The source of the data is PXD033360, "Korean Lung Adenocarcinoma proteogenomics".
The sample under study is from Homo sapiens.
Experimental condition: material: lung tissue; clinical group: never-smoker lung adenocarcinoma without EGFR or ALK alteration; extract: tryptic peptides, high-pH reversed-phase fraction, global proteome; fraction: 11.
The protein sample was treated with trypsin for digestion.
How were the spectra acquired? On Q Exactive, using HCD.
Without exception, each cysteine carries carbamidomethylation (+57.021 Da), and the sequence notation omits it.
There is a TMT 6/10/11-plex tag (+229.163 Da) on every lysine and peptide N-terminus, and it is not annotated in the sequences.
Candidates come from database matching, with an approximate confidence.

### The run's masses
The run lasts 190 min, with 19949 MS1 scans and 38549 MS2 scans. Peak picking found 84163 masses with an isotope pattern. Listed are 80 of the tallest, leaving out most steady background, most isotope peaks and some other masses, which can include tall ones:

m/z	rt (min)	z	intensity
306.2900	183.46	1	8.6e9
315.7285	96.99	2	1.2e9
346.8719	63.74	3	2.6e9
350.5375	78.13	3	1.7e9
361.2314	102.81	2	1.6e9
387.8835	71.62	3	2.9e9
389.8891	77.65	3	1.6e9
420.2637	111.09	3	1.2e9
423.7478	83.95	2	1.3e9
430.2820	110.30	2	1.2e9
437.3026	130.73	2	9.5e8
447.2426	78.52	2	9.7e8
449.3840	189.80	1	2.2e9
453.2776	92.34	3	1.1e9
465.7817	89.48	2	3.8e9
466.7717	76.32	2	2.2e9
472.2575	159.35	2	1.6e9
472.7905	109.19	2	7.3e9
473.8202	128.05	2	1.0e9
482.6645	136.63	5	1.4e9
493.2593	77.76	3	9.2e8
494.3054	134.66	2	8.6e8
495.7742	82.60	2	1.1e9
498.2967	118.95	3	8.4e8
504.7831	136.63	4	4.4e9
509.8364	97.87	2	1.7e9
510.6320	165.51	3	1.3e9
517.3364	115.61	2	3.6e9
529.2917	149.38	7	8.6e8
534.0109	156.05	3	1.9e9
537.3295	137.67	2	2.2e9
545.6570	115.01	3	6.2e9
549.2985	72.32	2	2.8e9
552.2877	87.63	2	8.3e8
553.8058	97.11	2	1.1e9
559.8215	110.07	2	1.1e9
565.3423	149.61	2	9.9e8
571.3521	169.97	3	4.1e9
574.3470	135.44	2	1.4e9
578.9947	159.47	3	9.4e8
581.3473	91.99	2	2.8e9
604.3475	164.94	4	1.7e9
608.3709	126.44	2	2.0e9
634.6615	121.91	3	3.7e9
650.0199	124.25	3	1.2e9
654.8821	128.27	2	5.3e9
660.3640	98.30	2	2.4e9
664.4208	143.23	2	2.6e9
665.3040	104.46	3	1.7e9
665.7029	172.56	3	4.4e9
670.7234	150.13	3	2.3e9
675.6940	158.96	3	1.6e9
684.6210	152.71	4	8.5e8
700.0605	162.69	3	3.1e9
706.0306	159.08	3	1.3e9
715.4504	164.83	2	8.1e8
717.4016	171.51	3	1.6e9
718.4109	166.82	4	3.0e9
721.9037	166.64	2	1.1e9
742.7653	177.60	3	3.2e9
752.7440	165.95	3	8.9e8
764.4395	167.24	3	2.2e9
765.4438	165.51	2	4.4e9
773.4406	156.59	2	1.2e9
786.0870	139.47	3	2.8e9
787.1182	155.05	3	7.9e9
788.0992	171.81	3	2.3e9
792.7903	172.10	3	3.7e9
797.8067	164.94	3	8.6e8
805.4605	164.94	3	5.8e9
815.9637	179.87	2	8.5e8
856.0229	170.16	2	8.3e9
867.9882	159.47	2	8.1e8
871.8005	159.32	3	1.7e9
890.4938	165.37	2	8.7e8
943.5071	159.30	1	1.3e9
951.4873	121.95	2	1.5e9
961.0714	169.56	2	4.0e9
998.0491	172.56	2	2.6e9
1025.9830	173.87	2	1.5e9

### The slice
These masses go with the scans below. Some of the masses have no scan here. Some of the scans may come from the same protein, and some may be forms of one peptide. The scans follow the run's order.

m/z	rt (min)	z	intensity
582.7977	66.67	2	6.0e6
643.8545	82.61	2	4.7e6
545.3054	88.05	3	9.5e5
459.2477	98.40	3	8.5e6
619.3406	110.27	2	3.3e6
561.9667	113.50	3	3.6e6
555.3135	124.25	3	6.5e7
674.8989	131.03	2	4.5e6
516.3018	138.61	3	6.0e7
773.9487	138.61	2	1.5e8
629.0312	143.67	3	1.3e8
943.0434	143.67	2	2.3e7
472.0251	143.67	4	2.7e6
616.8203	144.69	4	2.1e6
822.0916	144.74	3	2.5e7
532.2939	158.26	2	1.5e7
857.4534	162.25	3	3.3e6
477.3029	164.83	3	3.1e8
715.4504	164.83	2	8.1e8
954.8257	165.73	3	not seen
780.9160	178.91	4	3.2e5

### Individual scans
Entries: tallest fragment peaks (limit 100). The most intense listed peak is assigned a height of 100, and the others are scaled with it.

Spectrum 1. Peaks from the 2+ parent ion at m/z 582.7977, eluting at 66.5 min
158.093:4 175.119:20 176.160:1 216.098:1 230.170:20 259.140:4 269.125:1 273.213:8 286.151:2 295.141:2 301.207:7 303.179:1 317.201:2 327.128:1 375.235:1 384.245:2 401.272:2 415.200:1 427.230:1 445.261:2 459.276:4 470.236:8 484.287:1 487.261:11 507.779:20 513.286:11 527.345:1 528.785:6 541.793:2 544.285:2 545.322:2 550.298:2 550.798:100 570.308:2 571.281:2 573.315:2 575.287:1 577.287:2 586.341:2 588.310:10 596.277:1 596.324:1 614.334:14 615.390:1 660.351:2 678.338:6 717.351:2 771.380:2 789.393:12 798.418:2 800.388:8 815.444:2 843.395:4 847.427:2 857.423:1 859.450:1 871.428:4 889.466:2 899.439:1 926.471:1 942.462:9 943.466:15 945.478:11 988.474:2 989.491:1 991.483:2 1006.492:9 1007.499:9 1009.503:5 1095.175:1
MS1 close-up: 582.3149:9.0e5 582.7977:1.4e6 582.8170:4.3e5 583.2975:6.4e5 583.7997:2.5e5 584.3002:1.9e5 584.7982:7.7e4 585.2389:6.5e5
Putative IDs: no confident match

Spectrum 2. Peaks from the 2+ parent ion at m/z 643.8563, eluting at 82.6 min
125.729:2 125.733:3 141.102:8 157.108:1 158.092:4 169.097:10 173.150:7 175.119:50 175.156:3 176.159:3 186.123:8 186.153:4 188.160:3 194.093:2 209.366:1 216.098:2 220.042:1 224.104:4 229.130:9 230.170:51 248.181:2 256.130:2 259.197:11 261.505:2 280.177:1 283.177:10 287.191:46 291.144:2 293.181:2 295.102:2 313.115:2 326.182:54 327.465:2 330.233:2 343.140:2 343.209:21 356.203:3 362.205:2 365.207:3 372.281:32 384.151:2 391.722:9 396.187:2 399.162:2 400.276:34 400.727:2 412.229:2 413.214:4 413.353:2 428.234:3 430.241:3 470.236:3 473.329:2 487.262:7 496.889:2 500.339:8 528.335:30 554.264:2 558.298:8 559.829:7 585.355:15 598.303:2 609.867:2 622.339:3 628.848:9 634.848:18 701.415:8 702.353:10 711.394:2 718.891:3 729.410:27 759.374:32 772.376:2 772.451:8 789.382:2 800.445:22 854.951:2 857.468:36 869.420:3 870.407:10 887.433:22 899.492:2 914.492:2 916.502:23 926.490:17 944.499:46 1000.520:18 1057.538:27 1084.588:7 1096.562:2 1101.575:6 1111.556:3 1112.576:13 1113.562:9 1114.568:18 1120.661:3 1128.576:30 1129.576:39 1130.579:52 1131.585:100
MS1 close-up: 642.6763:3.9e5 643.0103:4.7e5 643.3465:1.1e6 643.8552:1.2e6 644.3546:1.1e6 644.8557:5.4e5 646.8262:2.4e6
Putative IDs: {"GLQGGSAGSPAR": "99%"}
From: Filamin-A (FLNA, P21333)
Fragment annotation: 141.102 internal PA-CO; 157.108 y1-H2O; 158.092 y1-NH3; 169.097 internal PA; 175.119 y1; 216.098 internal GSA; 229.130 y2-NH3; 230.170 whole tag; 256.130 internal SPA; 259.197 a1; 287.191 b1; 326.182 y3-NH3; 343.209 y3; 372.281 a2; 400.276 b2; 412.229 y4-H2O; 413.214 y4-NH3; 430.241 y4; 470.236 y5-NH3; 487.262 y5; 500.339 a3; 528.335 b3; 558.298 y6; 585.355 b4; 634.848 prec-H2O(2+); 701.415 a6; 702.353 y8; 711.394 b6-H2O; 729.410 b6; 759.374 y9; 772.451 a7; 800.445 b7; 857.468 b8; 869.420 y10-H2O; 870.407 y10-NH3; 887.433 y10; 916.502 a9; 926.490 b9-H2O; 944.499 b9; 1000.520 y11

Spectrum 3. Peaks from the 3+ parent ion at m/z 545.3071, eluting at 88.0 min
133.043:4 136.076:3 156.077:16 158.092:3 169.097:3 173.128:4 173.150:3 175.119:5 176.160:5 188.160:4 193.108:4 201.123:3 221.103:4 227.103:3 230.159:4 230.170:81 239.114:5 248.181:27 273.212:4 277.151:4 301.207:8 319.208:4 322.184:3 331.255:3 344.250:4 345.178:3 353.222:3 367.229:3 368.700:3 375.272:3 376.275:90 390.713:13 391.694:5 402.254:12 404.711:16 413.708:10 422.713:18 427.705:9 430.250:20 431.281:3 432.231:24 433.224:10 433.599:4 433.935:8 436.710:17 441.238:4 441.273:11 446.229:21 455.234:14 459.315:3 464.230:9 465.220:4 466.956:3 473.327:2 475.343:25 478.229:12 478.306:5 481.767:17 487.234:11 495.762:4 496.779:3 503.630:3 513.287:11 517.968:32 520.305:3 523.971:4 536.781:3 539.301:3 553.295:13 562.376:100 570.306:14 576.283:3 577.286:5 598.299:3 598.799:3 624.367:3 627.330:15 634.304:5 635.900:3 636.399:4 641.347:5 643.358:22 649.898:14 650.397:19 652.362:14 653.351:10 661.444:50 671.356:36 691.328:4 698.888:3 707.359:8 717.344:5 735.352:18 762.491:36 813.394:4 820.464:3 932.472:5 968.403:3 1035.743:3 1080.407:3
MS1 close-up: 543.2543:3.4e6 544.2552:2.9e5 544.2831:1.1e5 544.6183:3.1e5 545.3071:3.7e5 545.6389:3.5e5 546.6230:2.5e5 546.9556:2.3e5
Putative IDs: {"AEM[Oxidation]GTHTVSVK": "90%"}
From: Filamin-A (FLNA, P21333)
Fragment annotation: 230.170 whole tag; 273.212 a1; 301.207 b1; 376.275 y1; 402.254 a2; 427.705 b6-H2O(2+); 430.250 b2; 436.710 b6(2+); 441.273 y6-H2O(2+); 475.343 y2; 478.229 b7-H2O(2+); 487.234 b7(2+); 513.287 b3-CH4SO; 520.305 y8-H2O(2+); 523.971 prec-CH4SO(3+); 539.301 prec-H2O(3+); 562.376 y3; 570.306 b4-CH4SO; 577.286 b3; 634.304 b4; 661.444 y4; 671.356 b5-CH4SO; 707.359 a5; 717.344 b5-H2O; 735.352 b5; 762.491 y5

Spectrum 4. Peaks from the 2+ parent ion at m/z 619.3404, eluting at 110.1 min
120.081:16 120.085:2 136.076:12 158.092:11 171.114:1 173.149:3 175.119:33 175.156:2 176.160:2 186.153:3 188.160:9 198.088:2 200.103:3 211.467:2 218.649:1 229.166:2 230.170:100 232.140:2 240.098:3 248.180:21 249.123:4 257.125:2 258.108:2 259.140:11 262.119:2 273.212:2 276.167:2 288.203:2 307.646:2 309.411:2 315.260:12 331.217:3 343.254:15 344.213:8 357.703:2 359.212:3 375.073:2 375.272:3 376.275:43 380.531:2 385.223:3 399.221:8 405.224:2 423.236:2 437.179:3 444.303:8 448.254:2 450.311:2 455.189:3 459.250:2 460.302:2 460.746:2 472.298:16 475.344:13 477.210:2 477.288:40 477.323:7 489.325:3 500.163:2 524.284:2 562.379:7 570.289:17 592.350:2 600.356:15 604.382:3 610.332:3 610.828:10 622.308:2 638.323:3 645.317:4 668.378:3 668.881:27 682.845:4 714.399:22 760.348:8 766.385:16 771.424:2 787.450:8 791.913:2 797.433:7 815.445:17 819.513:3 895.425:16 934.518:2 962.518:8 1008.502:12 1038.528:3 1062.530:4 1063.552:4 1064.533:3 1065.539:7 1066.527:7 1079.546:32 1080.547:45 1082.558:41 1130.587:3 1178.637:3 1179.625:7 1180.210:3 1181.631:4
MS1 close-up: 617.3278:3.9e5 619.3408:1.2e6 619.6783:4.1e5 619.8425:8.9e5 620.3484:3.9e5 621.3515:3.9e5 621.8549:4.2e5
Putative IDs: {"IQ[Deamidated]QNTFTR": "99%"}
From: Filamin-A (FLNA, P21333) (or a close relative)
Fragment annotation: 120.081 F immonium; 158.092 y1-NH3; 175.119 y1; 230.170 whole tag; 259.140 y2-NH3; 276.167 y2; 315.260 a1; 343.254 b1; 405.224 y3-H2O; 423.236 y3; 444.303 a2; 472.298 b2; 524.284 y4; 600.356 b3; 610.332 prec-H2O(2+); 610.828 prec-NH3(2+); 638.323 y5; 714.399 b4; 766.385 y6; 787.450 a5; 797.433 b5-H2O; 815.445 b5; 895.425 y7; 934.518 a6; 962.518 b6

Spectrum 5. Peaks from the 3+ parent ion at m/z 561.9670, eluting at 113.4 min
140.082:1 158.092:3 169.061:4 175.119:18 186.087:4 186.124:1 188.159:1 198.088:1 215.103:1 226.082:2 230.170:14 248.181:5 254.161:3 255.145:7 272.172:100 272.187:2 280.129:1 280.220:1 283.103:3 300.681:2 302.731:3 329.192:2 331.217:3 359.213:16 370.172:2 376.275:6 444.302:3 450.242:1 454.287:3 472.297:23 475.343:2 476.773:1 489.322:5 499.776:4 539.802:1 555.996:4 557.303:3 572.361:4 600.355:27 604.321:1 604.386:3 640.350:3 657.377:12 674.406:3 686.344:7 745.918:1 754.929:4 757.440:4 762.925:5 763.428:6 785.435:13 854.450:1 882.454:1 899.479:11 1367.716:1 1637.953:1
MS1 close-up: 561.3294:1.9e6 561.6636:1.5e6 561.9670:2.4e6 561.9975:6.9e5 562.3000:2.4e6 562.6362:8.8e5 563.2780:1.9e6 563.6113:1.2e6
Putative IDs: {"ELQGQNVEAVDPR": "99%"}
From: Ankyrin repeat domain-containing protein 13A (ANKRD13A, Q8IZ07)
Fragment annotation: 158.092 y1-NH3; 175.119 y1; 186.087 internal QG; 215.103 internal VD; 230.170 whole tag; 254.161 y2-H2O; 255.145 y2-NH3; 272.172 y2; 331.217 a1; 359.213 b1; 370.172 y3-NH3; 444.302 a2; 454.287 b2-H2O; 472.297 b2; 557.303 y5; 572.361 a3; 600.355 b3; 640.350 b4-NH3; 657.377 b4; 686.344 y6; 757.440 a5; 785.435 b5; 882.454 b6-NH3; 899.479 b6

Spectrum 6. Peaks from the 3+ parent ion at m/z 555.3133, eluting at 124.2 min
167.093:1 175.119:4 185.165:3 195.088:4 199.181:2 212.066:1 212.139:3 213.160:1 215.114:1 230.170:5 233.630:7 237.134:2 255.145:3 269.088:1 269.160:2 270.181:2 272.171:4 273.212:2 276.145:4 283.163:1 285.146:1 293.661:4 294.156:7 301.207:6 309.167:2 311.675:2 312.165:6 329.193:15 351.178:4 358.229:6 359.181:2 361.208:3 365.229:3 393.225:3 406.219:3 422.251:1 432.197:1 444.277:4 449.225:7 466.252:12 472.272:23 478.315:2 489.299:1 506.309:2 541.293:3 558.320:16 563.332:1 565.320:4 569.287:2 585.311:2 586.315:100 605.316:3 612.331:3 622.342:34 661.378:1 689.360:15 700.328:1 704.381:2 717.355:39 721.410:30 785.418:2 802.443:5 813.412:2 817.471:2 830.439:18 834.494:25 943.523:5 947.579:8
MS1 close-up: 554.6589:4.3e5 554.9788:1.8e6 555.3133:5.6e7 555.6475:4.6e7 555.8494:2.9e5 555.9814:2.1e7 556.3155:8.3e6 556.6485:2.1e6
Putative IDs: {"AGNNMLLVGVHGPR": "99%"}
From: Filamin-A (FLNA, P21333)
Fragment annotation: 167.093 internal HG-CO; 175.119 y1; 185.165 internal LV-CO; 195.088 internal HG; 213.160 internal LV; 230.170 whole tag; 233.630 y4(2+); 237.134 internal VH; 255.145 y2-NH3; 270.181 internal LVG; 272.171 y2; 273.212 a1; 283.163 y5(2+); 294.156 internal GVH; 301.207 b1; 311.675 y6(2+); 312.165 y3-NH3; 329.193 y3; 351.178 internal GVHG; 358.229 b2; 361.208 y7(2+); 393.225 internal VGVH; 444.277 a3; 449.225 y4-NH3; 466.252 y4; 472.272 b3; 558.320 a4; 565.320 y5; 569.287 b4-NH3; 586.315 b4; 605.316 y6-NH3; 622.342 y6; 689.360 a5; 700.328 b5-NH3; 704.381 y7-NH3; 717.355 b5; 721.410 y7; 802.443 a6; 813.412 b6-NH3; 817.471 y8-NH3; 830.439 b6; 834.494 y8; 943.523 b7; 947.579 y9

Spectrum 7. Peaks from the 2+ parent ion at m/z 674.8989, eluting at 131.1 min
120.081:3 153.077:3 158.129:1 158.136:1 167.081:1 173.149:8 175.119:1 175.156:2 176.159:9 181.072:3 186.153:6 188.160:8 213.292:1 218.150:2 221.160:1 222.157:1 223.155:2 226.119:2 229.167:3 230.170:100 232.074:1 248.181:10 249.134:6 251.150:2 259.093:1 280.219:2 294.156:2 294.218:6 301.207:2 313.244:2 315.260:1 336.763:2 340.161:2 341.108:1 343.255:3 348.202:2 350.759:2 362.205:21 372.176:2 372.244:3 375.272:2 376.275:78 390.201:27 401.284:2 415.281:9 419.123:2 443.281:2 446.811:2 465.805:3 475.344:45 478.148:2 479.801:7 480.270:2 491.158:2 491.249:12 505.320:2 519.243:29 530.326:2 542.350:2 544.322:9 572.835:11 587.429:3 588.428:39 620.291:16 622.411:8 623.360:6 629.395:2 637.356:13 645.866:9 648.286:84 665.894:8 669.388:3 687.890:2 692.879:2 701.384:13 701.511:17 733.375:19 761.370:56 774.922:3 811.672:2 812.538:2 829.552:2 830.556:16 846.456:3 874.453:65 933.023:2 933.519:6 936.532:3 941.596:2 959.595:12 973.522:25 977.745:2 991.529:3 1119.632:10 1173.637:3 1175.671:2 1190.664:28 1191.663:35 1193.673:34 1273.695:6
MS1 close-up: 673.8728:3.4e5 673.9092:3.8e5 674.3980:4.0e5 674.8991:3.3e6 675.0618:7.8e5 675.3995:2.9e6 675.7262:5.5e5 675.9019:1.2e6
Putative IDs: {"CEEILVK": "99%"}
From: Filamin-A (FLNA, P21333)
Fragment annotation: 230.170 whole tag; 259.093 internal EE; 362.205 a1; 372.176 internal EEI; 376.275 y1; 390.201 b1; 475.344 y2; 491.249 a2; 519.243 b2; 588.428 y3; 620.291 a3; 648.286 b3; 665.894 prec-H2O(2+); 701.511 y4; 733.375 a4; 761.370 b4; 812.538 y5-H2O; 830.556 y5; 846.456 a5; 874.453 b5; 959.595 y6; 973.522 b6

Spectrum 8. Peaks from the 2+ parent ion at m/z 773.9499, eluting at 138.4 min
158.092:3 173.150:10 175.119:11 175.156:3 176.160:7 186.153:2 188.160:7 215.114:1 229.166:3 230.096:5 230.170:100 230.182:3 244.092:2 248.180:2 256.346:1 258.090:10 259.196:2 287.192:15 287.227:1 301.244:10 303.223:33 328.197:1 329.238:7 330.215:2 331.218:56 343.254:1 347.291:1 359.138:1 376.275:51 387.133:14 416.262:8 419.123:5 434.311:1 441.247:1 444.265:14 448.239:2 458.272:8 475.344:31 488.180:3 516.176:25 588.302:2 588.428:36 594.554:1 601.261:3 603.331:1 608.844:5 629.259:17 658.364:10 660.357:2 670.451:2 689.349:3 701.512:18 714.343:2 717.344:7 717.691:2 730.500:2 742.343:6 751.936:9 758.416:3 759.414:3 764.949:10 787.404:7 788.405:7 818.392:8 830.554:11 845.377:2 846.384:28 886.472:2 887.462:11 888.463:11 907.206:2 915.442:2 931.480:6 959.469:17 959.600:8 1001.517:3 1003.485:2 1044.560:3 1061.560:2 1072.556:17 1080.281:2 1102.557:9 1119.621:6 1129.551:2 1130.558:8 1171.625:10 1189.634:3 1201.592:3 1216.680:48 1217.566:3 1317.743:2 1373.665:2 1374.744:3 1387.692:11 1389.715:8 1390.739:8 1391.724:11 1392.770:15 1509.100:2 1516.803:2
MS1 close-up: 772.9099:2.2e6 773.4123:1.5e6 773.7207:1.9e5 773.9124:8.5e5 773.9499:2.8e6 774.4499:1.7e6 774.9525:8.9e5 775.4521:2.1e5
Compared with scan 7, the neutral mass is about 198.10 Da heavier. The peaks in common include scan 7's y1, y2, y3, y4, y5 and y6. Moved by the same mass: scan 7's b1 to 588.302 (b3 here), b2 to 717.344 (b4 here), b3 to 846.384 (b5 here), b4 to 959.469 (b6 here), b5 to 1072.556 (b7 here).
Putative IDs: {"TPCEEILVK": "99%"}
From: Filamin-A (FLNA, P21333)
Fragment annotation: 230.096 internal PC-CO; 230.170 whole tag; 258.090 internal PC; 303.223 a1; 331.218 b1; 376.275 y1; 387.133 internal PCE; 419.123 internal CEE; 475.344 y2; 516.176 internal PCEE; 588.302 b3; 588.428 y3; 608.844 y8(2+); 629.259 internal PCEEI; 689.349 a4; 701.512 y4; 717.344 b4; 742.343 internal PCEEIL; 764.949 prec-H2O(2+); 818.392 a5; 830.554 y5; 846.384 b5; 931.480 a6; 959.469 b6; 959.600 y6; 1044.560 a7; 1072.556 b7; 1119.621 y7; 1171.625 b8; 1216.680 y8

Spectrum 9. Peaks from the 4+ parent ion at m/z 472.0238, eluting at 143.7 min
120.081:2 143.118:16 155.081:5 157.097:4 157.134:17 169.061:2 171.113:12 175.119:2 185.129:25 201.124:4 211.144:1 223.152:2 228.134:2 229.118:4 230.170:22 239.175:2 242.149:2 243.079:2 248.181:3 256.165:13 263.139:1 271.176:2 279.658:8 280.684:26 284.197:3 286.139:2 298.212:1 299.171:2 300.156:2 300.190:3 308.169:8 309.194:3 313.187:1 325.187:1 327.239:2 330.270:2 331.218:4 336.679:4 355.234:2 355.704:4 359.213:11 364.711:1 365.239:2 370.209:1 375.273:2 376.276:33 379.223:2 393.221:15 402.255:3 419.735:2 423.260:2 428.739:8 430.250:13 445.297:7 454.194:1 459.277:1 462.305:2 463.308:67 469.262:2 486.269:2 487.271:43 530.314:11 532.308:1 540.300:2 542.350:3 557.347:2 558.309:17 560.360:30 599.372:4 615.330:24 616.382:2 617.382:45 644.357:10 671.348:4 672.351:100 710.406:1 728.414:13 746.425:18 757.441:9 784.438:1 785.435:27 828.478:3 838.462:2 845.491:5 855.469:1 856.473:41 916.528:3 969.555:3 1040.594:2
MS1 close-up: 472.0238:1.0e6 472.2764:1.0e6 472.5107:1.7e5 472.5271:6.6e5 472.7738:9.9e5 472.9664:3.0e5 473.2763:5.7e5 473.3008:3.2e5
Putative IDs: {"EAGAGGLAIAVEGPSK": "99%"}
From: Filamin-A (FLNA, P21333)
Fragment annotation: 143.118 internal GL-CO; 155.081 internal GP; 157.134 internal LA-CO; 171.113 internal GL; 185.129 internal LA; 201.124 internal VE-CO; 223.152 y2-H2O(2+); 228.134 internal GGL; 229.118 internal VE; 230.170 whole tag; 242.149 internal GLA; 256.165 internal AIA; 280.684 y3(2+); 284.197 internal IAV; 286.139 internal VEG; 298.212 internal LAI; 299.171 internal AGGL; 300.156 internal AVE; 300.190 y4-H2O(2+); 309.194 y4(2+); 331.218 a1; 355.234 internal GLAI; 359.213 b1; 364.711 y5-H2O(2+); 376.276 y1; 402.255 a2; 430.250 b2; 445.297 y2-H2O; 459.277 a3; 463.308 y2; 469.262 b3-H2O; 487.271 b3; 530.314 a4; 540.300 b4-H2O; 542.350 y3-H2O; 558.309 b4; 560.360 y3; 599.372 y4-H2O; 615.330 b5; 617.382 y4; 644.357 a6; 672.351 b6; 746.425 y5; 757.441 a7; 785.435 b7; 828.478 a8; 838.462 b8-H2O; 845.491 y6; 856.473 b8; 916.528 y7; 969.555 b9; 1040.594 b10

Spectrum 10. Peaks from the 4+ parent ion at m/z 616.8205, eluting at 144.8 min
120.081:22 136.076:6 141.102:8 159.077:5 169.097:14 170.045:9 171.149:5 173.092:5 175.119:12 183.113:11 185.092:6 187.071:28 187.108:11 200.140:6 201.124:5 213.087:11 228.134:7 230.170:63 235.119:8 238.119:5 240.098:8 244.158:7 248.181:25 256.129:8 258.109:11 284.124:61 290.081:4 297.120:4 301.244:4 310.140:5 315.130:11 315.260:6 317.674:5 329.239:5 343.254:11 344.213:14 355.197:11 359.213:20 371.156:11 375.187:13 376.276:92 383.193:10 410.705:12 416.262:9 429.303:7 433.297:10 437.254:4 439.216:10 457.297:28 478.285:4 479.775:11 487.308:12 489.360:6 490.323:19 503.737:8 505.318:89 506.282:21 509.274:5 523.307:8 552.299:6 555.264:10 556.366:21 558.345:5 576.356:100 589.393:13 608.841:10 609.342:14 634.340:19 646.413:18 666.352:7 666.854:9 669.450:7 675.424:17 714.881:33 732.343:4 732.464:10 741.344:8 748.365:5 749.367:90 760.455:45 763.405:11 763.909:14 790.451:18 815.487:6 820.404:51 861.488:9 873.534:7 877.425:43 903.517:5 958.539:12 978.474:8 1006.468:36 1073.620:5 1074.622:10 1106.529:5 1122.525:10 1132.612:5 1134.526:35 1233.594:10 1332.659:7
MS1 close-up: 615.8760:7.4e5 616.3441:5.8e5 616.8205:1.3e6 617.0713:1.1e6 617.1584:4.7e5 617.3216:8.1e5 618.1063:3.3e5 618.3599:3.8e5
Putative IDs: {"EFQDAGEQVVSSPADVAEK": "99%"}
From: 3-hydroxyisobutyrate dehydrogenase, mitochondrial (HIBADH, P31937)
Fragment annotation: 120.081 F immonium; 141.102 internal PA-CO; 159.077 internal DA-CO; 169.097 internal PA; 185.092 internal SP; 187.071 internal DA; 187.108 internal VS; 200.140 internal QV-CO; 228.134 internal QV; 230.170 whole tag; 238.119 internal SPA-H2O; 240.098 internal EQ-H2O; 244.158 y2-H2O(2+); 256.129 internal SPA; 258.109 internal EQ; 284.124 internal PAD; 315.130 internal QDA; 359.213 b1; 371.156 internal SPAD; 376.276 y1; 383.193 internal PADV; 478.285 a2; 479.775 y7(2+); 487.308 y2-H2O; 505.318 y2; 506.282 b2; 558.345 y3-H2O; 576.356 y3; 634.340 b3; 675.424 y4; 732.343 b4-NH3; 749.367 b4; 790.451 y5; 820.404 b5; 861.488 y6; 877.425 b6; 958.539 y7; 978.474 a7; 1006.468 b7; 1106.529 a8; 1132.612 y9; 1134.526 b8; 1233.594 b9; 1332.659 b10

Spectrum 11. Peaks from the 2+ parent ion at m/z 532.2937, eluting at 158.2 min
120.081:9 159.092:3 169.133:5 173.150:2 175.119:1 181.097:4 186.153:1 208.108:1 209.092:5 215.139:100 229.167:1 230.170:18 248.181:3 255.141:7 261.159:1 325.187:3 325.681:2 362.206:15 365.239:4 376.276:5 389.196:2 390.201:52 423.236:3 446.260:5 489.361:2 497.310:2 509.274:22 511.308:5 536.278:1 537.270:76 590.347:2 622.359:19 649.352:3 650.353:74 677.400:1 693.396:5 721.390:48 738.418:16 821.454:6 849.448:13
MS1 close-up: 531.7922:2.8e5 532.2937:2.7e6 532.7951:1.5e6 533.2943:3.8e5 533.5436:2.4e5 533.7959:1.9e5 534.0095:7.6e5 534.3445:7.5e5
Putative IDs: {"CFLAQPV": "90%"}
From: Treacle protein (TCOF1, Q13428)
Fragment annotation: 120.081 F immonium; 215.139 y2; 230.170 whole tag; 261.159 internal FL; 325.187 y3-H2O; 362.206 a1; 390.201 b1; 509.274 a2; 537.270 b2; 622.359 a3; 650.353 b3; 693.396 a4; 721.390 b4; 821.454 a5; 849.448 b5

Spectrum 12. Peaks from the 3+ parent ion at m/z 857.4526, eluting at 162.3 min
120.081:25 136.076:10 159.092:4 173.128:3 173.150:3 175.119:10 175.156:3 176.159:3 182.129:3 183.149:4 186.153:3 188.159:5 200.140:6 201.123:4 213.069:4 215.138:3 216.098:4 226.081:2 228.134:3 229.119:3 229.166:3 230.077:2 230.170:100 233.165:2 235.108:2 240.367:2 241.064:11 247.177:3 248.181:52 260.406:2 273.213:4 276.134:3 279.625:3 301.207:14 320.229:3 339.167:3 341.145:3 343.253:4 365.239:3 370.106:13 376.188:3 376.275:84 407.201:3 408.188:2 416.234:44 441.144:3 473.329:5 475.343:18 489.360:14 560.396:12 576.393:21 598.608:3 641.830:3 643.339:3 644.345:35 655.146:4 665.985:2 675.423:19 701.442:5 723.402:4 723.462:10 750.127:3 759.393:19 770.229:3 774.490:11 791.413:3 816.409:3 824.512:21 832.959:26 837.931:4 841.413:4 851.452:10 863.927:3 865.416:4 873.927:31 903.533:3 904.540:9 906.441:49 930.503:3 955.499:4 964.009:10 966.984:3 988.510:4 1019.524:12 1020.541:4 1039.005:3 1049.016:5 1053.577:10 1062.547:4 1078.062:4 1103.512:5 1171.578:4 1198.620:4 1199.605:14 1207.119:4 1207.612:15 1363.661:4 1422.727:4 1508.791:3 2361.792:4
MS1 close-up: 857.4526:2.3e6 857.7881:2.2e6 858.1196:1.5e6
Putative IDs: {"ADIDFDIIRNDNDTFTVK": "99%"}
From: Filamin-A (FLNA, P21333)
Fragment annotation: 120.081 F immonium; 173.128 internal TV-CO; 201.123 internal TV; 229.119 internal DI; 230.077 internal ND; 230.170 whole tag; 273.213 a1; 301.207 b1; 376.188 internal IDF; 376.275 y1; 416.234 b2; 475.343 y2; 576.393 y3; 641.830 y9(2+); 644.345 b4; 723.462 y4; 759.393 b11(2+); 791.413 b5; 816.409 b12(2+); 824.512 y5; 832.959 y12(2+); 851.452 prec-H2O(3+); 865.416 b13-NH3(2+); 873.927 b13(2+); 906.441 b6; 955.499 y14-NH3(2+); 964.009 y14(2+); 1019.524 b7; 1053.577 y7; 1078.062 y16(2+)

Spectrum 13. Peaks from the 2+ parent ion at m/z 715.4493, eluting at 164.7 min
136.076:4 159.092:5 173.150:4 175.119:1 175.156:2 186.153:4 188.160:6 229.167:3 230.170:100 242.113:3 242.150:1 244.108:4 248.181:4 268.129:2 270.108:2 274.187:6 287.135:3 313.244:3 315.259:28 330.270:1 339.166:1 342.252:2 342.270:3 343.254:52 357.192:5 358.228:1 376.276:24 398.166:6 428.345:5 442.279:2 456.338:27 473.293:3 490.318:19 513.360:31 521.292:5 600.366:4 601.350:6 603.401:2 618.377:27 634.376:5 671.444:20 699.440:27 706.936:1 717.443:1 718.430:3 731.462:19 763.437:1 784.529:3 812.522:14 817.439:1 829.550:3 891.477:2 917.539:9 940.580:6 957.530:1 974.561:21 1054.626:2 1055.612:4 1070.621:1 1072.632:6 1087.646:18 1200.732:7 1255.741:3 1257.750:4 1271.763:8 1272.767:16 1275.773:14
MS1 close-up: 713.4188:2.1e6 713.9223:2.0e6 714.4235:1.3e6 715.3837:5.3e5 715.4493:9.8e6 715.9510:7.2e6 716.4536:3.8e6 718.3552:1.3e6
Putative IDs: {"LLGWIQNK": "99%"}
From: Filamin-A (FLNA, P21333) (or a close relative)
Fragment annotation: 159.092 W immonium; 230.170 whole tag; 242.150 internal IQ; 244.108 internal GW; 315.259 a1; 343.254 b1; 357.192 internal LGW; 376.276 y1; 428.345 a2; 456.338 b2; 473.293 y2-NH3; 490.318 y2; 513.360 b3; 600.366 y3-H2O; 601.350 y3-NH3; 618.377 y3; 671.444 a4; 699.440 b4; 706.936 prec-NH3(2+); 731.462 y4; 784.529 a5; 812.522 b5; 917.539 y5; 940.580 b6; 957.530 y6-NH3; 974.561 y6; 1054.626 b7; 1070.621 y7-NH3; 1087.646 y7

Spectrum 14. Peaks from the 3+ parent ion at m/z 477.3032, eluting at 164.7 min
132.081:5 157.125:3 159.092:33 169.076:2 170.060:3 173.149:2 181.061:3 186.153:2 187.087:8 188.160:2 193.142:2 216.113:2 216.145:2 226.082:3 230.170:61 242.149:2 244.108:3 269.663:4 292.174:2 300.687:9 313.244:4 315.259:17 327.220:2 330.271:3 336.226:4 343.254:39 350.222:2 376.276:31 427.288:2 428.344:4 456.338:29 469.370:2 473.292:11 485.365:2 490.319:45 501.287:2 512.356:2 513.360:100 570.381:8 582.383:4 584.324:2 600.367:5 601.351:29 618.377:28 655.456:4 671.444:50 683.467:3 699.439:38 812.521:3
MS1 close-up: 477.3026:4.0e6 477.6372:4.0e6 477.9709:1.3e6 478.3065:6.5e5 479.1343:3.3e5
Same neutral mass as scan 13, in a different charge state and at about the same time. Shared peaks include that scan's b1, b2, b3, b4, b5, y1, y2 and y3.
Putative IDs: {"LLGWIQNK": "99%"}
From: Filamin-A (FLNA, P21333) (or a close relative)
Fragment annotation: 159.092 W immonium; 216.113 internal GW-CO; 230.170 whole tag; 242.149 internal IQ; 244.108 internal GW; 315.259 a1; 343.254 b1; 376.276 y1; 428.344 a2; 456.338 b2; 473.292 y2-NH3; 485.365 a3; 490.319 y2; 513.360 b3; 600.367 y3-H2O; 601.351 y3-NH3; 618.377 y3; 671.444 a4; 699.439 b4; 812.521 b5

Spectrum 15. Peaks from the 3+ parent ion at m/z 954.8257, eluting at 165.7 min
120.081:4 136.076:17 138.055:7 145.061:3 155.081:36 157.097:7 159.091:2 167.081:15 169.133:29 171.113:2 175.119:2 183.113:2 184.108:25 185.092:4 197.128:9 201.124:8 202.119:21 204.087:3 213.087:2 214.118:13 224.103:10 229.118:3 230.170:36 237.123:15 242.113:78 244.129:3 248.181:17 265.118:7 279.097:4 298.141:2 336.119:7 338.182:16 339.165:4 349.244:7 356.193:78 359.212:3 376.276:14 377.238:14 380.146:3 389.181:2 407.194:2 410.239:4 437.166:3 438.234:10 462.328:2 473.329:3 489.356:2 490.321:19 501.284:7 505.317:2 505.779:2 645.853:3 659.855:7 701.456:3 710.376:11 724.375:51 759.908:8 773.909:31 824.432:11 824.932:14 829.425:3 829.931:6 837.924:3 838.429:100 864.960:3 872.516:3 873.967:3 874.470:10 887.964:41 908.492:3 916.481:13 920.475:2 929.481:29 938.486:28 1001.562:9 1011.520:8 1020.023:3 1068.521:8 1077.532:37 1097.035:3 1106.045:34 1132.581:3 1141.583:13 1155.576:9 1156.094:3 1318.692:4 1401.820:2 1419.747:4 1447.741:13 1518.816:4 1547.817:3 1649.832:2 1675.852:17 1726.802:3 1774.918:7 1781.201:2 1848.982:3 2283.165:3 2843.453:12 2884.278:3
Putative IDs: {"FLPREEGPYEVEVTYDGVPVPGSP": "90%"}
From: Filamin-A (FLNA, P21333)
Fragment annotation: 120.081 F immonium; 136.076 Y immonium; 145.061 internal GS; 155.081 internal GP; 157.097 internal GV; 169.133 internal VP-CO; 183.113 internal VT-H2O; 185.092 y2-H2O; 197.128 internal VP; 201.124 internal VT; 229.118 internal EV; 230.170 whole tag; 237.123 internal TY-CO; 242.113 y3-H2O; 265.118 internal TY; 279.097 internal YD; 336.119 internal YDG; 339.165 y4-H2O; 349.244 a1; 377.238 b1; 380.146 internal TYD; 437.166 internal TYDG; 438.234 y5-H2O; 462.328 a2; 490.321 b2; 501.284 b6(2+); 659.855 b9(2+); 724.375 b10(2+); 773.909 b11(2+); 829.425 b12-H2O(2+); 829.931 b12-H2O(2+) iso1; 838.429 b12(2+); 872.516 b5; 887.964 b13(2+); 929.481 b14-H2O(2+); 938.486 b14(2+); 1001.562 b6; 1020.023 b15(2+); 1068.521 b16-H2O(2+); 1077.532 b16(2+); 1097.035 b17-H2O(2+); 1106.045 b17(2+); 1155.576 b18(2+); 1318.692 b9; 1419.747 a10; 1447.741 b10; 1675.852 b12; 1774.918 b13

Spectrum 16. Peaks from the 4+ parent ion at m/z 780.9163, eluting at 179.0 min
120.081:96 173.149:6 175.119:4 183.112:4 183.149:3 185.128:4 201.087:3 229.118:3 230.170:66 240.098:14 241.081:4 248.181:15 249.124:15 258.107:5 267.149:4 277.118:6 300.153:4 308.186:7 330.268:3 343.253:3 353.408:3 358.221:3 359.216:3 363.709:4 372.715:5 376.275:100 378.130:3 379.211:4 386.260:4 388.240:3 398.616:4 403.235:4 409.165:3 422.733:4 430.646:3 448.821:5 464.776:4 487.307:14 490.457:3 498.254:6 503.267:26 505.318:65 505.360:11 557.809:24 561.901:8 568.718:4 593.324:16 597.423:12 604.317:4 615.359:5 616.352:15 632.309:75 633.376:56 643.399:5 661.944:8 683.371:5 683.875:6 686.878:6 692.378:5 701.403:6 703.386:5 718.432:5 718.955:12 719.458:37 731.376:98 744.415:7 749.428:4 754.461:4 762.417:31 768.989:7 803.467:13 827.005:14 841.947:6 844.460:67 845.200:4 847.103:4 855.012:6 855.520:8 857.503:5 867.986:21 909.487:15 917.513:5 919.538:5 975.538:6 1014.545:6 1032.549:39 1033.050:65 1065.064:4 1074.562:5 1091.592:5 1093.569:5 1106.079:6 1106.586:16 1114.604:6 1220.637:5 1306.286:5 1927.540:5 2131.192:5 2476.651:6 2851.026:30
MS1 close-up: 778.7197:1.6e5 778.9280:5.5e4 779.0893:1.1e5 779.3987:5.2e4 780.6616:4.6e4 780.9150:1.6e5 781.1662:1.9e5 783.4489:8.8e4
Putative IDs: {"SADEVLFTGVKEVDDFFEQEK selected as M+1": "99%"}
From: Sorting nexin-5 (SNX5, Q9Y5X3)
Fragment annotation: 120.081 F immonium; 229.118 internal EV; 230.170 whole tag; 240.098 internal EQ-H2O; 249.124 internal FT; 258.107 internal EQ; 277.118 internal FE; 308.186 y3-H2O(2+); 376.275 y1; 378.130 internal DDF; 388.240 b2; 487.307 y2-H2O; 503.267 b3; 505.318 y2; 604.317 a4; 615.359 y3-H2O; 616.352 y3-NH3; 632.309 b4; 633.376 y3; 643.399 internal GVKE; 701.403 internal KEVD; 703.386 a5; 731.376 b5; 744.415 y4-H2O; 762.417 y4; 803.467 b11(2+); 844.460 b6; 867.986 b12(2+); 909.487 y5; 917.513 b13(2+); 1014.545 y13(2+); 1032.549 b15(2+); 1033.050 b15(2+) iso1; 1065.064 y14(2+); 1074.562 b8-H2O; 1106.079 b16(2+); 1106.586 b16(2+) iso1

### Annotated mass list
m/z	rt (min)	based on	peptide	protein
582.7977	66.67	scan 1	not assigned	-
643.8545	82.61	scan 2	GLQGGSAGSPAR	FLNA
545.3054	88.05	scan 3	AEM[Oxidation]GTHTVSVK	FLNA
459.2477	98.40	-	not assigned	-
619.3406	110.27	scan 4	IQ[Deamidated]QNTFTR	FLNA (or a close relative)
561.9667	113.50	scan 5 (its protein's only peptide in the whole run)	ELQGQNVEAVDPR	ANKRD13A (rests on one peptide)
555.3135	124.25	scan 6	AGNNMLLVGVHGPR	FLNA
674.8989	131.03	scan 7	CEEILVK	FLNA
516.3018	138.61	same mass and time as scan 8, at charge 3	TPCEEILVK	FLNA
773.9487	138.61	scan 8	TPCEEILVK	FLNA
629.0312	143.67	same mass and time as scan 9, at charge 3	EAGAGGLAIAVEGPSK	FLNA
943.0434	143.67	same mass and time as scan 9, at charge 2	EAGAGGLAIAVEGPSK	FLNA
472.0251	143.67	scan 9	EAGAGGLAIAVEGPSK	FLNA
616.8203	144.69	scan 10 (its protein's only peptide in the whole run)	EFQDAGEQVVSSPADVAEK	HIBADH (rests on one peptide)
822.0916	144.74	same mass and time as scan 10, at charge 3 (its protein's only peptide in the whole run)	EFQDAGEQVVSSPADVAEK	HIBADH (rests on one peptide)
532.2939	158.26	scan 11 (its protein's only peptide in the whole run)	CFLAQPV	TCOF1 (rests on one peptide)
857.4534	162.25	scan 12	ADIDFDIIRNDNDTFTVK	FLNA
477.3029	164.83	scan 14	LLGWIQNK	FLNA (or a close relative)
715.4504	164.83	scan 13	LLGWIQNK	FLNA (or a close relative)
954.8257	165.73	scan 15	FLPREEGPYEVEVTYDGVPVPGSP	FLNA
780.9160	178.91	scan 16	SADEVLFTGVKEVDDFFEQEK selected as M+1	SNX5

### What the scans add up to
- Scans 2, 3, 4, 6, 7, 8, 9, 12, 13, 14 and 15: 10 peptides of Filamin-A (FLNA, P21333). These scans cover residues 44-51, 172-179, 820-837, 1033-1056, 1076-1087, 2205-2215, 2265-2280 and 2585-2607 of its 2647 residues. 2 of the peptides could also come from a close relative.